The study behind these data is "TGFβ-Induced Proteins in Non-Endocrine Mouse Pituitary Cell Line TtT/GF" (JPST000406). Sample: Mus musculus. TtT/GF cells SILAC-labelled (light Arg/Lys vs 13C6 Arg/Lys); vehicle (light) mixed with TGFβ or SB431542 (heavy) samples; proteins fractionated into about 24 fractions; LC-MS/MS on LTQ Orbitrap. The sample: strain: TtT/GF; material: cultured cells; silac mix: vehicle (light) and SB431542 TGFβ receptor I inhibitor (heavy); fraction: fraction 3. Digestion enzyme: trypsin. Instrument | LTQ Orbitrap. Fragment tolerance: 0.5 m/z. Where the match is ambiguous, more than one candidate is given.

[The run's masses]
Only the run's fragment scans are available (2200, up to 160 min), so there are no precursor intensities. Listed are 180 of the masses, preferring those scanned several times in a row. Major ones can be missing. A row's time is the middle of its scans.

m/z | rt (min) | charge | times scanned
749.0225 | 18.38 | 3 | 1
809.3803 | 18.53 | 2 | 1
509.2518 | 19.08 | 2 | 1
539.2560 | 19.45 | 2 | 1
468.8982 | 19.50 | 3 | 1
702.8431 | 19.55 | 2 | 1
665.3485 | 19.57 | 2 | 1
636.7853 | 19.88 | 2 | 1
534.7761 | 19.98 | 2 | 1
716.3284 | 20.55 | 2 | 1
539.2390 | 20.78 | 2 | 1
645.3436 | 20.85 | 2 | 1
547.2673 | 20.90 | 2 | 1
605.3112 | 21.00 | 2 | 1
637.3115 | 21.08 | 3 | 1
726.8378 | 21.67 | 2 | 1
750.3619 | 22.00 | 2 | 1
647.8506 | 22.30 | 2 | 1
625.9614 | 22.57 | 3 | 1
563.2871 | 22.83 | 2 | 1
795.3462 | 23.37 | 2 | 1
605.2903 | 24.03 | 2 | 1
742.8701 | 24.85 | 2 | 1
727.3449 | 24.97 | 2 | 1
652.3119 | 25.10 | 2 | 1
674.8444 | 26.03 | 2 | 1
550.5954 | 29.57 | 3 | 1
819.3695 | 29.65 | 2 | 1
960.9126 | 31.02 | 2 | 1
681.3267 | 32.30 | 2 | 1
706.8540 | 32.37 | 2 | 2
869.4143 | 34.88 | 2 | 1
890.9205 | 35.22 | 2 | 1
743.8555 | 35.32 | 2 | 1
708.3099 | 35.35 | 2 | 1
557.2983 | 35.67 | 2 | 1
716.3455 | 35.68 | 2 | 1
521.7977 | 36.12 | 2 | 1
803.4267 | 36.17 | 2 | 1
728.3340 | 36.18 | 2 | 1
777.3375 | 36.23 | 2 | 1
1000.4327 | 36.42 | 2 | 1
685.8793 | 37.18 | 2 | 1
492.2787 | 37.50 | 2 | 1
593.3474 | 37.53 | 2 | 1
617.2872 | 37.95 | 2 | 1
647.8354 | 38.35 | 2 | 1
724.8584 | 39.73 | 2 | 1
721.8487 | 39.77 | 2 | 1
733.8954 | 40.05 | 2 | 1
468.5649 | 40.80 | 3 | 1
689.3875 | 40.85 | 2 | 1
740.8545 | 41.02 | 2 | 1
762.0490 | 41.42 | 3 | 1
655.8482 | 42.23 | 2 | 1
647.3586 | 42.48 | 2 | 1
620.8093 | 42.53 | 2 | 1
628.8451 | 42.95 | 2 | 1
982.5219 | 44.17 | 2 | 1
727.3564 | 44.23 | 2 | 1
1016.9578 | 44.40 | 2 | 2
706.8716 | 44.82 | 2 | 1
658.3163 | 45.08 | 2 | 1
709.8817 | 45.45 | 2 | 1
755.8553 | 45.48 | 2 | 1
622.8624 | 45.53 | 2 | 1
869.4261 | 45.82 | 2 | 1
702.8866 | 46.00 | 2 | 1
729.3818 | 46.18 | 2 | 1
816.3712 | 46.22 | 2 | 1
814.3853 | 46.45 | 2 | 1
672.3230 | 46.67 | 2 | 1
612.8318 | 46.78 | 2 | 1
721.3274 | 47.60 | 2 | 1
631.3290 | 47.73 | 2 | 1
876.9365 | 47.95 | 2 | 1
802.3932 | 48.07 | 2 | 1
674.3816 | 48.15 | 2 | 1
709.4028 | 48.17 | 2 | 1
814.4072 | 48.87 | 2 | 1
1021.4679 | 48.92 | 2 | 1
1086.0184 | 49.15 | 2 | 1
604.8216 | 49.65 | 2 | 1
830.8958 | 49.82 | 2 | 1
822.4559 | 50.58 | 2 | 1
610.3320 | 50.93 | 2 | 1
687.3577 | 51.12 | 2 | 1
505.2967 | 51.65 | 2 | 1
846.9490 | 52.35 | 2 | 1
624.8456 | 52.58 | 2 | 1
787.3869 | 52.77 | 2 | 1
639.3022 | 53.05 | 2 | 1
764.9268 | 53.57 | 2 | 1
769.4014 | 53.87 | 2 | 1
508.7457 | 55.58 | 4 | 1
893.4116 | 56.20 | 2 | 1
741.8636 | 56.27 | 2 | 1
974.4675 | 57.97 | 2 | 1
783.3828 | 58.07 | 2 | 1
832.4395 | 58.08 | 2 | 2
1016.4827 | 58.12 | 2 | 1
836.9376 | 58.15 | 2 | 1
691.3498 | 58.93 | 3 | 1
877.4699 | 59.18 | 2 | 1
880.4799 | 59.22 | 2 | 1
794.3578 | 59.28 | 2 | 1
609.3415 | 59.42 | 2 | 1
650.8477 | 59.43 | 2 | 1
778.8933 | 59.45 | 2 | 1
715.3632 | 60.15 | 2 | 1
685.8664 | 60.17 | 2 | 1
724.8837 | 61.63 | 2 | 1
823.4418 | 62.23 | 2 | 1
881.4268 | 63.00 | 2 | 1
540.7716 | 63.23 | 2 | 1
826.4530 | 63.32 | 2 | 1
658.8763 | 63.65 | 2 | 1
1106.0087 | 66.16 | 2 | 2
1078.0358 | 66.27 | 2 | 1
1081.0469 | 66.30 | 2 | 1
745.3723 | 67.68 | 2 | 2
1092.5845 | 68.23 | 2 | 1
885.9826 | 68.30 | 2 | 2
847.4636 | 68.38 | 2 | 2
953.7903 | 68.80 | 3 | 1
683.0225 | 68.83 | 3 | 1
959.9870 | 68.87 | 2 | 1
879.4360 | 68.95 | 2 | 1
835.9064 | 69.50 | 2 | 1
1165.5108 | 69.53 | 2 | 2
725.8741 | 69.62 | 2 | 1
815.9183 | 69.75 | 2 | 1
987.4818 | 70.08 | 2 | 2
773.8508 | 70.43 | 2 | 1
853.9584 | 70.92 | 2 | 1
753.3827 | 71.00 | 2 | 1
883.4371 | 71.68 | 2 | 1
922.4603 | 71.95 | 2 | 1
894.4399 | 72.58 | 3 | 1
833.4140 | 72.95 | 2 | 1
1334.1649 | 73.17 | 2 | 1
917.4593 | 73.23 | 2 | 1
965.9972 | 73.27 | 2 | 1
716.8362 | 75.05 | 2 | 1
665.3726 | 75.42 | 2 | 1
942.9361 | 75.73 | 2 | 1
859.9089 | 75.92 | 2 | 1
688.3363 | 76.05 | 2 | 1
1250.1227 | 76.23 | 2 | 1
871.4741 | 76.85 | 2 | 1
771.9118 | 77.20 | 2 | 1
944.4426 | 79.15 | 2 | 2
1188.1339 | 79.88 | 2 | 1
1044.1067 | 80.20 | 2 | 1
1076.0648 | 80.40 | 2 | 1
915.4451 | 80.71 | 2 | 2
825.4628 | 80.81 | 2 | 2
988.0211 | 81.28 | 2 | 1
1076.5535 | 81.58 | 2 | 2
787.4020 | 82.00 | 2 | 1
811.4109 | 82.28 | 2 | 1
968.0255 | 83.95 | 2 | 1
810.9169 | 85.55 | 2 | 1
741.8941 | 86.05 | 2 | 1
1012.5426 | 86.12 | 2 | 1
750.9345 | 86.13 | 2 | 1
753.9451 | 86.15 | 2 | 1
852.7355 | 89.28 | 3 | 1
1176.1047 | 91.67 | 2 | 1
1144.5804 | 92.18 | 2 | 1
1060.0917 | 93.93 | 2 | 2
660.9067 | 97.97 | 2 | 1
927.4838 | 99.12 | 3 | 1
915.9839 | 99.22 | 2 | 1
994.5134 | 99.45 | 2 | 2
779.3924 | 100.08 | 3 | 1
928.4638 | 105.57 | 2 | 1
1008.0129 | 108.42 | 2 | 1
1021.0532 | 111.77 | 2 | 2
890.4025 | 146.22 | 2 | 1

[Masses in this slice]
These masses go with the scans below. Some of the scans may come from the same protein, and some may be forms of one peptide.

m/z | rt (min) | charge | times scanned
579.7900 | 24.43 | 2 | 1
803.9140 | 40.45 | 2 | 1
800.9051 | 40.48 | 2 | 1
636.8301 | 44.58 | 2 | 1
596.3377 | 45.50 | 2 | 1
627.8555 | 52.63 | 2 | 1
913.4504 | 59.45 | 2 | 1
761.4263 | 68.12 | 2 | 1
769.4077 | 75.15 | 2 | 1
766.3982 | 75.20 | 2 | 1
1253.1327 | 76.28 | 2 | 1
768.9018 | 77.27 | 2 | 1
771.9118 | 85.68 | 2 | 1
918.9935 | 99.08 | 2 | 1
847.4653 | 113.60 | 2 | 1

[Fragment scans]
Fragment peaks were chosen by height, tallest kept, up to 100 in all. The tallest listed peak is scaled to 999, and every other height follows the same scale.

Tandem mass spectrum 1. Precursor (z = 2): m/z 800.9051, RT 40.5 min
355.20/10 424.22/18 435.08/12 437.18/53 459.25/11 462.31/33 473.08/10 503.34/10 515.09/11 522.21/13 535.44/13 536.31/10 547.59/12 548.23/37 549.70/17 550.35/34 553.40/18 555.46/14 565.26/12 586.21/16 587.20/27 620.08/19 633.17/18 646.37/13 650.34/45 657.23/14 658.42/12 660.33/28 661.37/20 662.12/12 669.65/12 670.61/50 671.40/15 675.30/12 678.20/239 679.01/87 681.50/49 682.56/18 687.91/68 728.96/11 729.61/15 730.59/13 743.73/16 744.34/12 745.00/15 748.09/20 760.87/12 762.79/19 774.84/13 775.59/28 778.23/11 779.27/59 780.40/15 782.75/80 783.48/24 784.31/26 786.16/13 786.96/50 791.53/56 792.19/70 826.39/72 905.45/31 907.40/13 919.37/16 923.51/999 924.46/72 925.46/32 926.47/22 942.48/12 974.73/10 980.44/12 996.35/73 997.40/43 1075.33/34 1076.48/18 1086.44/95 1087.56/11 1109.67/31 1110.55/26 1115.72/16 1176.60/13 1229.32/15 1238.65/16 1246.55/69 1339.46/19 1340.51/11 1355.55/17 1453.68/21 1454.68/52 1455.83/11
Call: LLQC(cam)YPPPEDAAVK - 99%
Identified fragments:
  462.31 y9 2+
  650.34 a5
  660.33 b5-H2O
  678.20 b5
  679.01 b5 13C
  687.91 y12 2+
  826.39 y8
  905.45 y9-H2O
  923.51 y9
  924.46 y9 13C
  1086.44 y10
  1087.56 y10 13C
  1246.55 y11
  1454.68 b13
  1455.83 b13 13C

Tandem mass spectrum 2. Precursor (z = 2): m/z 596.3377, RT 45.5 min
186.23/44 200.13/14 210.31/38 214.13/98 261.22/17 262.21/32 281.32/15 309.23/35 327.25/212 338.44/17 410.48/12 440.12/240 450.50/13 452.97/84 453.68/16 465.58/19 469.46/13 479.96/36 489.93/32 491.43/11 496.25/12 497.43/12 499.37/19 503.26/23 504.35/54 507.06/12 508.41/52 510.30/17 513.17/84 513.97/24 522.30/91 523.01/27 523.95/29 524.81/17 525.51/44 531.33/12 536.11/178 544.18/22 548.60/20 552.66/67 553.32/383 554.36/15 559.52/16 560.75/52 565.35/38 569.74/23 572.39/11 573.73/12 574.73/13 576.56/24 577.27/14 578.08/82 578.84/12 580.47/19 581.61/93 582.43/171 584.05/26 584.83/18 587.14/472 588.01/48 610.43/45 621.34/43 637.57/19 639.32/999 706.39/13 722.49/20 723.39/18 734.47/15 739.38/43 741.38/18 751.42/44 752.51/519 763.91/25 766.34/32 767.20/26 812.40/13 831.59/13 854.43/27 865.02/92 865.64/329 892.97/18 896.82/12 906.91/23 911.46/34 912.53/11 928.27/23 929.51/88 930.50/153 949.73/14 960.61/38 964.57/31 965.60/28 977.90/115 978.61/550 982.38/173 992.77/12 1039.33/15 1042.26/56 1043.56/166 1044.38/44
Call: NVLLLGEDGAGK(+6) - 99%
Identified fragments:
  186.23 a2
  210.31 y2
  214.13 b2
  309.23 b3-H2O
  327.25 b3
  440.12 b4
  452.97 y5
  489.93 y10 2+
  525.51 a5
  553.32 b5
  554.36 b5 13C
  565.35 y6-NH3
  582.43 y6
  587.14 p-H2O 2+
  610.43 b6
  621.34 y7-H2O
  639.32 y7
  722.49 b7-NH3
  739.38 b7
  752.51 y8
  854.43 b8
  865.64 y9
  911.46 b9
  912.53 b9 13C
  960.61 y10-H2O
  964.57 b10-H2O
  978.61 y10
  982.38 b10

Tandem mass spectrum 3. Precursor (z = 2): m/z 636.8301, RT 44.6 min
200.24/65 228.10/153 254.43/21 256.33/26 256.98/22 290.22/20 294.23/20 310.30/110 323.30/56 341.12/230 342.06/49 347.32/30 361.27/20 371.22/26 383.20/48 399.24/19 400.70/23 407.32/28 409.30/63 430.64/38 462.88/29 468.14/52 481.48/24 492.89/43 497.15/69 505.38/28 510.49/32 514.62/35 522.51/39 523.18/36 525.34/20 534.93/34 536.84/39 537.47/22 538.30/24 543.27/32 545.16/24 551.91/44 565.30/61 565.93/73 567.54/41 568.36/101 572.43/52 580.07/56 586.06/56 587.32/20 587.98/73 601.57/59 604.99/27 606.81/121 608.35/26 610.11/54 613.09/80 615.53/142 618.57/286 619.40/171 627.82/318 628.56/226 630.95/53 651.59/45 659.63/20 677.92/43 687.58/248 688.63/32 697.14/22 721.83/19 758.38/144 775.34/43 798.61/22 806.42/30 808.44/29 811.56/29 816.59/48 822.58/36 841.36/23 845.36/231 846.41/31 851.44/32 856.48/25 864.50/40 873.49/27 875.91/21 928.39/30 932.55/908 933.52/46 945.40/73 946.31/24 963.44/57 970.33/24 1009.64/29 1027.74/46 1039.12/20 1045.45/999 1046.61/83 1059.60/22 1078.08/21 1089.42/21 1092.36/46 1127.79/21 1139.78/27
Call: NILSSADYVER(+6) - 99%
Identified fragments:
  228.10 b2
  310.30 y2
  323.30 b3-H2O
  341.12 b3
  409.30 y3
  568.36 b6-H2O
  572.43 y4
  627.82 p-H2O 2+
  687.58 y5
  688.63 y5 13C
  758.38 y6
  845.36 y7
  864.50 b8
  932.55 y8
  933.52 y8 13C
  945.40 b9-H2O
  963.44 b9
  1045.45 y9
  1046.61 y9 13C

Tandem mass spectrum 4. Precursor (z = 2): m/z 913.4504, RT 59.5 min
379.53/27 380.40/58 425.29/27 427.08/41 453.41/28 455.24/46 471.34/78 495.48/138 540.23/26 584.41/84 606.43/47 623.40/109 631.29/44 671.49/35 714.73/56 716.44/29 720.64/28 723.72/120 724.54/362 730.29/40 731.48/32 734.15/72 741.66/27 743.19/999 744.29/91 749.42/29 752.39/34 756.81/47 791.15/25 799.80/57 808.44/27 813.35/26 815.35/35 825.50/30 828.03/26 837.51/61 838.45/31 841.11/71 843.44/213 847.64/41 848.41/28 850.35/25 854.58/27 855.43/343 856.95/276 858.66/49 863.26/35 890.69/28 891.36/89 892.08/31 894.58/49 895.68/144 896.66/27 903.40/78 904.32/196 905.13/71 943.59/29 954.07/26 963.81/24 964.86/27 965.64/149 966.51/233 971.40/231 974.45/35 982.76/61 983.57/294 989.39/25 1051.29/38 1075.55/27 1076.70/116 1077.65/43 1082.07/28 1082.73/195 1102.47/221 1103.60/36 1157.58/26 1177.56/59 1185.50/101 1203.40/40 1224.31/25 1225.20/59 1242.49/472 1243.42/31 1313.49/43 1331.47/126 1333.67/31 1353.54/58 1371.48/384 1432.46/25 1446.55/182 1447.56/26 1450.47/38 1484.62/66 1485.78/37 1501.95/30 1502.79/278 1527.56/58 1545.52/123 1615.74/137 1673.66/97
Call: LPLMEC(cam)VQMTQDVQK(+6) - 99%
Identified fragments:
  380.40 y3
  455.24 b4
  495.48 y4
  584.41 b5
  623.40 y5
  716.44 a6
  724.54 y6
  743.19 y12-H2O 2+
  825.50 b7-H2O
  837.51 y7-H2O
  843.44 b7
  855.43 y7
  856.95 y14 2+
  904.32 p-H2O 2+
  966.51 y8-NH3
  971.40 b8
  983.57 y8
  1082.73 y9
  1102.47 b9
  1103.60 b9 13C
  1185.50 b10-H2O
  1203.40 b10
  1242.49 y10
  1243.42 y10 13C
  1331.47 b11
  1353.54 y11-H2O
  1371.48 y11
  1446.55 b12
  1447.56 b12 13C
  1484.62 y12-H2O
  1502.79 y12
  1545.52 b13
  1615.74 y13
  1673.66 b14

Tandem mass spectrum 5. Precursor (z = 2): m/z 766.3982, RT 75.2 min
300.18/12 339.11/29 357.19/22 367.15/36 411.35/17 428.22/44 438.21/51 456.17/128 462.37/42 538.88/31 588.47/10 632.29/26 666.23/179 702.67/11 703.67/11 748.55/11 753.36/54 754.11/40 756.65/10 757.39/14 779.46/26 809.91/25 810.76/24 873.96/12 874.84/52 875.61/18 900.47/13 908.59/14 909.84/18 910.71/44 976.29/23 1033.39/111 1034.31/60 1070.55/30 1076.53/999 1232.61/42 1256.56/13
Call: AEVGVPAEFGIWTR - 99%
Identified fragments:
  300.18 b3
  339.11 b4-H2O
  357.19 b4
  428.22 a5
  438.21 b5-H2O
  456.17 b5
  462.37 y3
  538.88 y9 2+
  632.29 y5
  666.23 y12 2+
  753.36 b8
  779.46 y6
  900.47 b9
  1070.55 b11
  1076.53 y9
  1232.61 y11

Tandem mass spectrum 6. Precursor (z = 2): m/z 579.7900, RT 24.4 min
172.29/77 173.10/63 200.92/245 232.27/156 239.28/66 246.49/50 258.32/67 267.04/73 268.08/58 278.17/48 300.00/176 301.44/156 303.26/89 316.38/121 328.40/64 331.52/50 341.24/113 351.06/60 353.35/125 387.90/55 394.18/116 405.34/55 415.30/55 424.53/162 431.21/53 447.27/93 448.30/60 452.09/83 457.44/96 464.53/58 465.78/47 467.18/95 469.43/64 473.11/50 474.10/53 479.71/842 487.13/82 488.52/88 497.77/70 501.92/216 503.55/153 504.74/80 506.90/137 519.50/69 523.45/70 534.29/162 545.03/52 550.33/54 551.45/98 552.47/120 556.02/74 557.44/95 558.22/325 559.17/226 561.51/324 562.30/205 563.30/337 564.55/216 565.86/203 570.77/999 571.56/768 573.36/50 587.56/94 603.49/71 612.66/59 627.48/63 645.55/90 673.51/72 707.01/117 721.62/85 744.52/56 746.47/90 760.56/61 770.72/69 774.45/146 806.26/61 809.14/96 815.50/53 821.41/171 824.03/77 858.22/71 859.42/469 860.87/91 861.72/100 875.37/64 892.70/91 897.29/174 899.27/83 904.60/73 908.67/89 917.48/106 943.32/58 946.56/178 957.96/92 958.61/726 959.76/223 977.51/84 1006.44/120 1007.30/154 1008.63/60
Call: SLVDYENANK(+6) - 99%
Identified fragments:
  415.30 b4
  479.71 y8 2+
  550.33 a5
  570.77 p-H2O 2+
  744.52 y6
  821.41 b7
  859.42 y7
  875.37 b8-NH3
  958.61 y8
  959.76 y8 13C
  1006.44 b9

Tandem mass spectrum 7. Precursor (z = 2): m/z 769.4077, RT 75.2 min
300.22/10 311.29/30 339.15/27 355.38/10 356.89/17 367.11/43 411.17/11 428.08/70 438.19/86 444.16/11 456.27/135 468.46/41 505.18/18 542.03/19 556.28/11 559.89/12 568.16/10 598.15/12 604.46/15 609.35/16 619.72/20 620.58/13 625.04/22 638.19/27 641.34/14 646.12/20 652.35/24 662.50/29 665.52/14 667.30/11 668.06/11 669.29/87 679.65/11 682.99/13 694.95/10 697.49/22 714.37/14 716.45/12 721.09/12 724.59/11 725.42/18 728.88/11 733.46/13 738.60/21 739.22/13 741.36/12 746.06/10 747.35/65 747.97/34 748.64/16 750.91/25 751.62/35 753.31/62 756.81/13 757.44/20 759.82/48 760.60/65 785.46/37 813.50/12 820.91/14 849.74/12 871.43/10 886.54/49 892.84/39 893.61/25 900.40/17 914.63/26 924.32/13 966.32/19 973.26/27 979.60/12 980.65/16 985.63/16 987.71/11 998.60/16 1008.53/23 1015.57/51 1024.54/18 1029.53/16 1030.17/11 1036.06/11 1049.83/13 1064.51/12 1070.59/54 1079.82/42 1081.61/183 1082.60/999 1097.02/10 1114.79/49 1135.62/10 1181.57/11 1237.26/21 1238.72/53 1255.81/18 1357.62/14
Against scan 5, the neutral mass is about 6.02 Da heavier. Recurring here: that scan's b5, b8 and b11. Shifted by that mass, divided by the ion's charge: scan 5's y6 to 785.46, y9 to 1082.60, y12 2+ to 669.29.
Call: AEVGVPAEFGIWTR(+6) - 99%
Identified fragments:
  339.15 b4-H2O
  438.19 b5-H2O
  456.27 b5
  669.29 y12 2+
  753.31 b8
  760.60 p-H2O 2+
  785.46 y6
  914.63 y7
  1070.59 b11
  1082.60 y9

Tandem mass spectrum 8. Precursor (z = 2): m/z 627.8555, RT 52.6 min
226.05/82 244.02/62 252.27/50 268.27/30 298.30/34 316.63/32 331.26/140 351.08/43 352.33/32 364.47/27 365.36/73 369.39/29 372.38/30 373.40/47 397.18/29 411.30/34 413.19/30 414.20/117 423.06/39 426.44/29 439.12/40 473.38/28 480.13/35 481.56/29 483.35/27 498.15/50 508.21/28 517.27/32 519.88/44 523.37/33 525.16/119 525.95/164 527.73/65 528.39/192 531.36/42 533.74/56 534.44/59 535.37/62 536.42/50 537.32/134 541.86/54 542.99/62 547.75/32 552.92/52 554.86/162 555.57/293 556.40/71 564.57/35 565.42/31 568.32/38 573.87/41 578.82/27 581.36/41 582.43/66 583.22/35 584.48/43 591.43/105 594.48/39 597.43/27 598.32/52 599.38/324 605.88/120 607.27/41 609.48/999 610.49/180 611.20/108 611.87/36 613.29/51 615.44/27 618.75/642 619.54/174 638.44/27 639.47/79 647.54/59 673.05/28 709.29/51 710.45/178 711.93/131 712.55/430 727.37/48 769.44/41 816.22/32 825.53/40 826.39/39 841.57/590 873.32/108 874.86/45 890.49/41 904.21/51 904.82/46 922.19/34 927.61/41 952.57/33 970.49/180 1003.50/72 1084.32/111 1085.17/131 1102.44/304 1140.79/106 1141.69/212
Call: IGNEEIAYLVK(+6) - 99%
Identified fragments:
  252.27 y2
  268.27 b3-NH3
  365.36 y3
  397.18 b4-NH3
  414.20 b4
  525.16 b5-H2O
  528.39 y4
  599.38 y5
  618.75 p-H2O 2+
  709.29 b7-H2O
  710.45 b7-NH3
  712.55 y6
  727.37 b7
  841.57 y7
  873.32 b8-NH3
  890.49 b8
  952.57 y8-H2O
  970.49 y8
  1003.50 b9
  1102.44 b10
  1141.69 y10

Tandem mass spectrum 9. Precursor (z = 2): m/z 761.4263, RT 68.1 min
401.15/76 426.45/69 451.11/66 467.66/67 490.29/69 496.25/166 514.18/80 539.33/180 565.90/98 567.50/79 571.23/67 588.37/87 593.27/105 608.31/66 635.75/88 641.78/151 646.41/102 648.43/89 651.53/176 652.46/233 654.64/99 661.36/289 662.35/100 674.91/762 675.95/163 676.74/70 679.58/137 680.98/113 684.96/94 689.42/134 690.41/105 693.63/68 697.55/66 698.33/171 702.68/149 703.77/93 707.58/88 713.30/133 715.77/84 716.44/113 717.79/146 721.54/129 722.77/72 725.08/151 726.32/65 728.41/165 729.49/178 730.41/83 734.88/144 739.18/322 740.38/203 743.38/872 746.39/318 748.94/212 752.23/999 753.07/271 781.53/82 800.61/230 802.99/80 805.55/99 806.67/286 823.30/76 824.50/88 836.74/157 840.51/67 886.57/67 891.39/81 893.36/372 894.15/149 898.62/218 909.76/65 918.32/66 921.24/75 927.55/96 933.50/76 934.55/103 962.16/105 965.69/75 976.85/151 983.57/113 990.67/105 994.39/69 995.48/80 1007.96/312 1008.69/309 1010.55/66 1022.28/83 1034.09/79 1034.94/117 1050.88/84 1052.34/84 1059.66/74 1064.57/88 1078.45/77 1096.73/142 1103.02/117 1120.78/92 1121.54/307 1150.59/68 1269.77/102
Call: SISIIDSPGILSGEK(+6) - 99%
Identified fragments:
  401.15 b4
  426.45 y4
  514.18 b5
  539.33 y5
  652.46 y6
  698.33 b7-H2O
  716.44 b7
  752.23 p-H2O 2+
  806.67 y8
  893.36 y9
  965.69 b10-H2O
  983.57 b10
  1008.69 y10
  1096.73 b11
  1121.54 y11

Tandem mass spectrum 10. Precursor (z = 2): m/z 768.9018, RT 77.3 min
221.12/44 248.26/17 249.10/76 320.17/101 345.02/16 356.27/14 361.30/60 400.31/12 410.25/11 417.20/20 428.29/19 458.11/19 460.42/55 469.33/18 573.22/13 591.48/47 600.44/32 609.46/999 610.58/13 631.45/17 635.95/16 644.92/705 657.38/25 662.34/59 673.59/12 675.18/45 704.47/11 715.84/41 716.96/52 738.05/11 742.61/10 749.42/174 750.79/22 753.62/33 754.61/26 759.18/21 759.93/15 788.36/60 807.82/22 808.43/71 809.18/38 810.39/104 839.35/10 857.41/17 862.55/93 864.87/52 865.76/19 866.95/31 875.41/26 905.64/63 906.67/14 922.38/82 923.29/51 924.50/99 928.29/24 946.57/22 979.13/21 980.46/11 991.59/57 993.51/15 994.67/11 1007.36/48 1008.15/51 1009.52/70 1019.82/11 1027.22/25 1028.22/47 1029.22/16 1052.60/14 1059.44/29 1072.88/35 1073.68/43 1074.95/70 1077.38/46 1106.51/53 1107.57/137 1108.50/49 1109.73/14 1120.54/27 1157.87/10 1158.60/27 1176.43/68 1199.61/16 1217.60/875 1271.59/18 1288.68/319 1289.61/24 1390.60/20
Call: TFAPEEISAMVLTK - 99%
Identified fragments:
  221.12 a2
  249.10 b2
  320.17 b3
  361.30 y3
  460.42 y4
  591.48 y5
  609.46 y11 2+
  644.92 y12 2+
  657.38 b6-H2O
  662.34 y6
  675.18 b6
  749.42 y7
  788.36 b7
  862.55 y8
  875.41 b8
  946.57 b9
  991.59 y9
  1059.44 b10-H2O
  1077.38 b10
  1120.54 y10
  1158.60 b11-H2O
  1176.43 b11
  1217.60 y11
  1288.68 y12
  1289.61 b12

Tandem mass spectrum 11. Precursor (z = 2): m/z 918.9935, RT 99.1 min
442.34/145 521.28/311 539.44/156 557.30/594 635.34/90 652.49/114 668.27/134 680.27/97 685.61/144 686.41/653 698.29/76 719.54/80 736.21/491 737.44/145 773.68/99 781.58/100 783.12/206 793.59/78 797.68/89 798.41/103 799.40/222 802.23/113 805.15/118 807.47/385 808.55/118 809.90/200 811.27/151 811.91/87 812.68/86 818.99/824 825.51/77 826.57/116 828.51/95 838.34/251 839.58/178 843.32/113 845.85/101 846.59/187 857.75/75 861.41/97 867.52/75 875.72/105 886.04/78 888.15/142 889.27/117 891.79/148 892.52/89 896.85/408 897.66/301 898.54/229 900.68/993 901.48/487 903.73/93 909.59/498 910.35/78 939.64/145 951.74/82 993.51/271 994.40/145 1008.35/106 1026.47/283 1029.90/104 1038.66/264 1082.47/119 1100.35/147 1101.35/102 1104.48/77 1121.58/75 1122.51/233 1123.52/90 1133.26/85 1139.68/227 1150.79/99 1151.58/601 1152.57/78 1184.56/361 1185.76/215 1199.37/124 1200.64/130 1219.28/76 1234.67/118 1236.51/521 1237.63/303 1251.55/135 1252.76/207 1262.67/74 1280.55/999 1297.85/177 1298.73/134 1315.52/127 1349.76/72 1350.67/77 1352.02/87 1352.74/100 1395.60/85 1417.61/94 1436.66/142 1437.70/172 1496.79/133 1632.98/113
Call: VTPSTVLLQVLEDTC(cam)R(+6) - 99%
Identified fragments:
  442.34 y3
  557.30 y4
  668.27 y5-H2O
  686.41 y5
  698.29 b7
  793.59 b8-H2O
  799.40 y6
  818.99 y14 2+
  909.59 p-H2O 2+
  939.64 b9
  1026.47 y8
  1038.66 b10
  1121.58 y9-H2O
  1139.68 y9
  1151.58 b11
  1152.57 b11 13C
  1234.67 y10-H2O
  1252.76 y10
  1262.67 b12-H2O
  1280.55 b12
  1496.79 b14

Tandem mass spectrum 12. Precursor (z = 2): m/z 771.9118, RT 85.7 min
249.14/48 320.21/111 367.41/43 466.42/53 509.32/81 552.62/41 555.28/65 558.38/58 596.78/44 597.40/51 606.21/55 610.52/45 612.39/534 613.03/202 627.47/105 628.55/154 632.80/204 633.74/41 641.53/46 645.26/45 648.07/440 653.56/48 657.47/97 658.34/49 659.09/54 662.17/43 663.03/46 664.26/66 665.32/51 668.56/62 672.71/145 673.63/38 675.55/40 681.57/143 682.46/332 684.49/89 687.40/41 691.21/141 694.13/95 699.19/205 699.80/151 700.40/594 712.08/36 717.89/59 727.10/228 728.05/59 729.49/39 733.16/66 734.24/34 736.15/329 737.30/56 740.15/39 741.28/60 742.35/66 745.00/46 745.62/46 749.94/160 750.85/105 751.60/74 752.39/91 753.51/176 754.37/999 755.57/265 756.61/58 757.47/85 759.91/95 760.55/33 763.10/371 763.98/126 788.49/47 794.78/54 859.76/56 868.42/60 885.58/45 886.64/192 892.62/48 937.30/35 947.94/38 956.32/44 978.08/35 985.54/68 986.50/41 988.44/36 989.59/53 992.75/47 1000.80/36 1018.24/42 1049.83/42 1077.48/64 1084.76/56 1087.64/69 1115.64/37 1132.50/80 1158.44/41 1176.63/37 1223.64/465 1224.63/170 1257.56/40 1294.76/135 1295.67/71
Relative to scan 10, the neutral mass is about 6.02 Da heavier. Shared peaks include that scan's b2, b3, b7, b10 and b11. Shifted by that mass: that scan's y3 to 367.41, y4 to 466.42, y5 to 597.40, y6 to 668.56, y11 to 1223.64.
Call: TFAPEEISAMVLTK(+6) - 99%
Identified fragments:
  249.14 b2
  320.21 b3
  367.41 y3
  466.42 y4
  597.40 y5
  612.39 y11 2+
  648.07 y12 2+
  657.47 b6-H2O
  658.34 b6-H2O 13C
  668.56 y6
  763.10 p-H2O 2+
  788.49 b7
  1077.48 b10
  1176.63 b11
  1223.64 y11
  1224.63 y11 13C
  1294.76 y12
  1295.67 y12 13C

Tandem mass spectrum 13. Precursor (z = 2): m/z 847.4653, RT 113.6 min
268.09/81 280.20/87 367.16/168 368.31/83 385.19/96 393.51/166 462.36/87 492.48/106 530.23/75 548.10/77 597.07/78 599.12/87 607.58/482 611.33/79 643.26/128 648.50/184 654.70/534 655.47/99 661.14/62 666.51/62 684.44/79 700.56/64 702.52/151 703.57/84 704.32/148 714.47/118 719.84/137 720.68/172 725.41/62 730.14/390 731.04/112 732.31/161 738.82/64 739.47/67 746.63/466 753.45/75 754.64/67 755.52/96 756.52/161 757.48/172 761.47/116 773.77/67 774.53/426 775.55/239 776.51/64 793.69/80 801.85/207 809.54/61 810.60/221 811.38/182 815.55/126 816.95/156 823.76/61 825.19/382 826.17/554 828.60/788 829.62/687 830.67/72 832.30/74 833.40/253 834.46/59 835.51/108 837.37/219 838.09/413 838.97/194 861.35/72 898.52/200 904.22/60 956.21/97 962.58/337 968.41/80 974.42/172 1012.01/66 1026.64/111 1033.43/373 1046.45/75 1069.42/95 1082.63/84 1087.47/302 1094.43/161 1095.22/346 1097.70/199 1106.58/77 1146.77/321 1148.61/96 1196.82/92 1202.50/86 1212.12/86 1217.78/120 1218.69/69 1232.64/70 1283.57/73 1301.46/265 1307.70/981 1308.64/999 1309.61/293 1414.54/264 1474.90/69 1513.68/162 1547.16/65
Call: SC(cam)QTALAEILDVLVR(+6) - 99%
Identified fragments:
  280.20 y2
  492.48 y4
  530.23 b5-H2O
  548.10 b5
  607.58 y5
  643.26 b6-H2O
  661.14 b6
  732.31 b7
  833.40 y7
  834.46 y7 13C
  838.09 p-H2O 2+
  861.35 b8
  956.21 b9-H2O
  962.58 y8
  974.42 b9
  1033.43 y9
  1069.42 b10-H2O
  1087.47 b10
  1146.77 y10
  1202.50 b11
  1217.78 y11
  1218.69 y11 13C
  1283.57 b12-H2O
  1301.46 b12
  1414.54 b13
  1513.68 b14

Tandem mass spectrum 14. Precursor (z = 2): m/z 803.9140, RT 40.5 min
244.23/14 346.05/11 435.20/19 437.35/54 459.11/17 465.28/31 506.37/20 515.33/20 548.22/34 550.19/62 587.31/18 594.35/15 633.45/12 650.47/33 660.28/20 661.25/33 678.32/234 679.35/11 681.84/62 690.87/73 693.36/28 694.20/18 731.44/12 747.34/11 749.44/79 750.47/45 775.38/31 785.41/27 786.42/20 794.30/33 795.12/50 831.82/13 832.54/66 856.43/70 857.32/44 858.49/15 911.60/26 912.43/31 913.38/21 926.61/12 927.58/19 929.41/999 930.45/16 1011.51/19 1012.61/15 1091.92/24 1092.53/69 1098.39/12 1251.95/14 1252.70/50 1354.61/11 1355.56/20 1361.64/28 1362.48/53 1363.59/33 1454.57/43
Relative to scan 1, the neutral mass is about 6.02 Da heavier. Recurring here: that scan's b5 and b13. Moved by the same mass, divided by the ion's charge: scan 1's y8 to 832.54, y9 to 929.41, y9 2+ to 465.28, y10 to 1092.53, y11 to 1252.70.
Call: LLQC(cam)YPPPEDAAVK(+6) - 99%
Identified fragments:
  465.28 y9 2+
  515.33 b4
  650.47 a5
  660.28 b5-H2O
  661.25 b5-NH3
  678.32 b5
  679.35 b5 13C
  681.84 y12-H2O 2+
  690.87 y12 2+
  775.38 b6
  795.12 p-H2O 2+
  832.54 y8
  911.60 y9-H2O
  912.43 y9-NH3
  913.38 y9-NH3 13C
  929.41 y9
  930.45 y9 13C
  1092.53 y10
  1252.70 y11
  1454.57 b13

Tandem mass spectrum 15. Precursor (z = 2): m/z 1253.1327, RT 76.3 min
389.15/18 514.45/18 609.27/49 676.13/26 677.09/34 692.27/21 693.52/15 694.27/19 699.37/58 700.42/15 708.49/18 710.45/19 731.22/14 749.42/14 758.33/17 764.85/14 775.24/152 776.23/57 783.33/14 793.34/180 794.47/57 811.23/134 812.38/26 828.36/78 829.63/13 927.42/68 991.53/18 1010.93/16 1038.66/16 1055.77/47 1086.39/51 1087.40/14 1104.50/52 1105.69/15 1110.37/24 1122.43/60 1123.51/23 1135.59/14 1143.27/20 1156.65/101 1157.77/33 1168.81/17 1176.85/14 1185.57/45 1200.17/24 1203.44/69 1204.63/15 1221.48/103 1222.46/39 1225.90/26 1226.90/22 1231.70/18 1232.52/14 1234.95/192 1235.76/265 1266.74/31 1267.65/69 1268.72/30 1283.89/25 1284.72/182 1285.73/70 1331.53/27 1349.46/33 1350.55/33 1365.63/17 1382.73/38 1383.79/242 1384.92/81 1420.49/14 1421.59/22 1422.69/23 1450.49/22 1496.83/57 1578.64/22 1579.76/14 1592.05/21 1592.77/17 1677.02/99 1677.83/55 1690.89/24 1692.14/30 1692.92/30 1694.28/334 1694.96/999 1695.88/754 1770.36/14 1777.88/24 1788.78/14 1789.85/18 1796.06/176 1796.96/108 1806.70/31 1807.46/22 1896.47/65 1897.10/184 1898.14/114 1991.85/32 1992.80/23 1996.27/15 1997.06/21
Call: GYC(cam)EVTTPTLVQTQVEGGATLFK(+6) - 99%
Identified fragments:
  609.27 b5
  692.27 b6-H2O
  699.37 y7
  700.42 y7 13C
  793.34 b7-H2O
  794.47 b7-H2O 13C
  811.23 b7
  812.38 b7 13C
  828.36 y8
  927.42 y9
  1055.77 y10
  1104.50 b10-H2O
  1105.69 b10-H2O 13C
  1122.43 b10
  1123.51 b10 13C
  1143.27 y21 2+
  1156.65 y11
  1157.77 y11 13C
  1221.48 b11
  1222.46 b11 13C
  1266.74 y12-H2O
  1267.65 y12-NH3
  1268.72 y12-NH3 13C
  1284.72 y12
  1285.73 y12 13C
  1331.53 b12-H2O
  1349.46 b12
  1350.55 b12 13C
  1383.79 y13
  1384.92 y13 13C
  1422.69 a13
  1496.83 y14
  1578.64 b14
  1677.02 y16-H2O
  1694.96 y16
  1695.88 y16 13C
  1777.88 y17-H2O
  1796.06 y17
  1796.96 y17 13C
  1806.70 b16
  1897.10 y18
  1898.14 y18 13C
  1991.85 b19
  1992.80 b19 13C

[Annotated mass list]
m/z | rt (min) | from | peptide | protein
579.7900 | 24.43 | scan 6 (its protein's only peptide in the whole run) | SLVDYENANK(+6) | Snx6 (rests on one peptide)
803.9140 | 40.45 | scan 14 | LLQC(cam)YPPPEDAAVK(+6) | Ap2a1
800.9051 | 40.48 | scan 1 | LLQC(cam)YPPPEDAAVK | Ap2a1
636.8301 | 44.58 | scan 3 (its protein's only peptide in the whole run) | NILSSADYVER(+6) | Stx4 (rests on one peptide)
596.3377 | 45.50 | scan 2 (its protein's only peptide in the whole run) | NVLLLGEDGAGK(+6) | Dync1li1 (rests on one peptide)
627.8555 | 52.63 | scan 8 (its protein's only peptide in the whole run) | IGNEEIAYLVK(+6) | Rfc4 (rests on one peptide)
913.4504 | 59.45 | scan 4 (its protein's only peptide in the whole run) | LPLMEC(cam)VQMTQDVQK(+6) | Pfkp (rests on one peptide)
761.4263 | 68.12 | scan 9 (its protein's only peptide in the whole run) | SISIIDSPGILSGEK(+6) | Ehd4 (rests on one peptide)
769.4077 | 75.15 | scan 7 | AEVGVPAEFGIWTR(+6) | Flna
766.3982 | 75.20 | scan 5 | AEVGVPAEFGIWTR | Flna
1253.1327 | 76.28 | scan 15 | GYC(cam)EVTTPTLVQTQVEGGATLFK(+6) | Nars1
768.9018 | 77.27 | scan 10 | TFAPEEISAMVLTK | Hspa5
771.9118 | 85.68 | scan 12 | TFAPEEISAMVLTK(+6) | Hspa5
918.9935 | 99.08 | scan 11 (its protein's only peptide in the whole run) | VTPSTVLLQVLEDTC(cam)R(+6) | Aspscr1 (rests on one peptide)
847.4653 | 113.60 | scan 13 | SC(cam)QTALAEILDVLVR(+6) | Iars2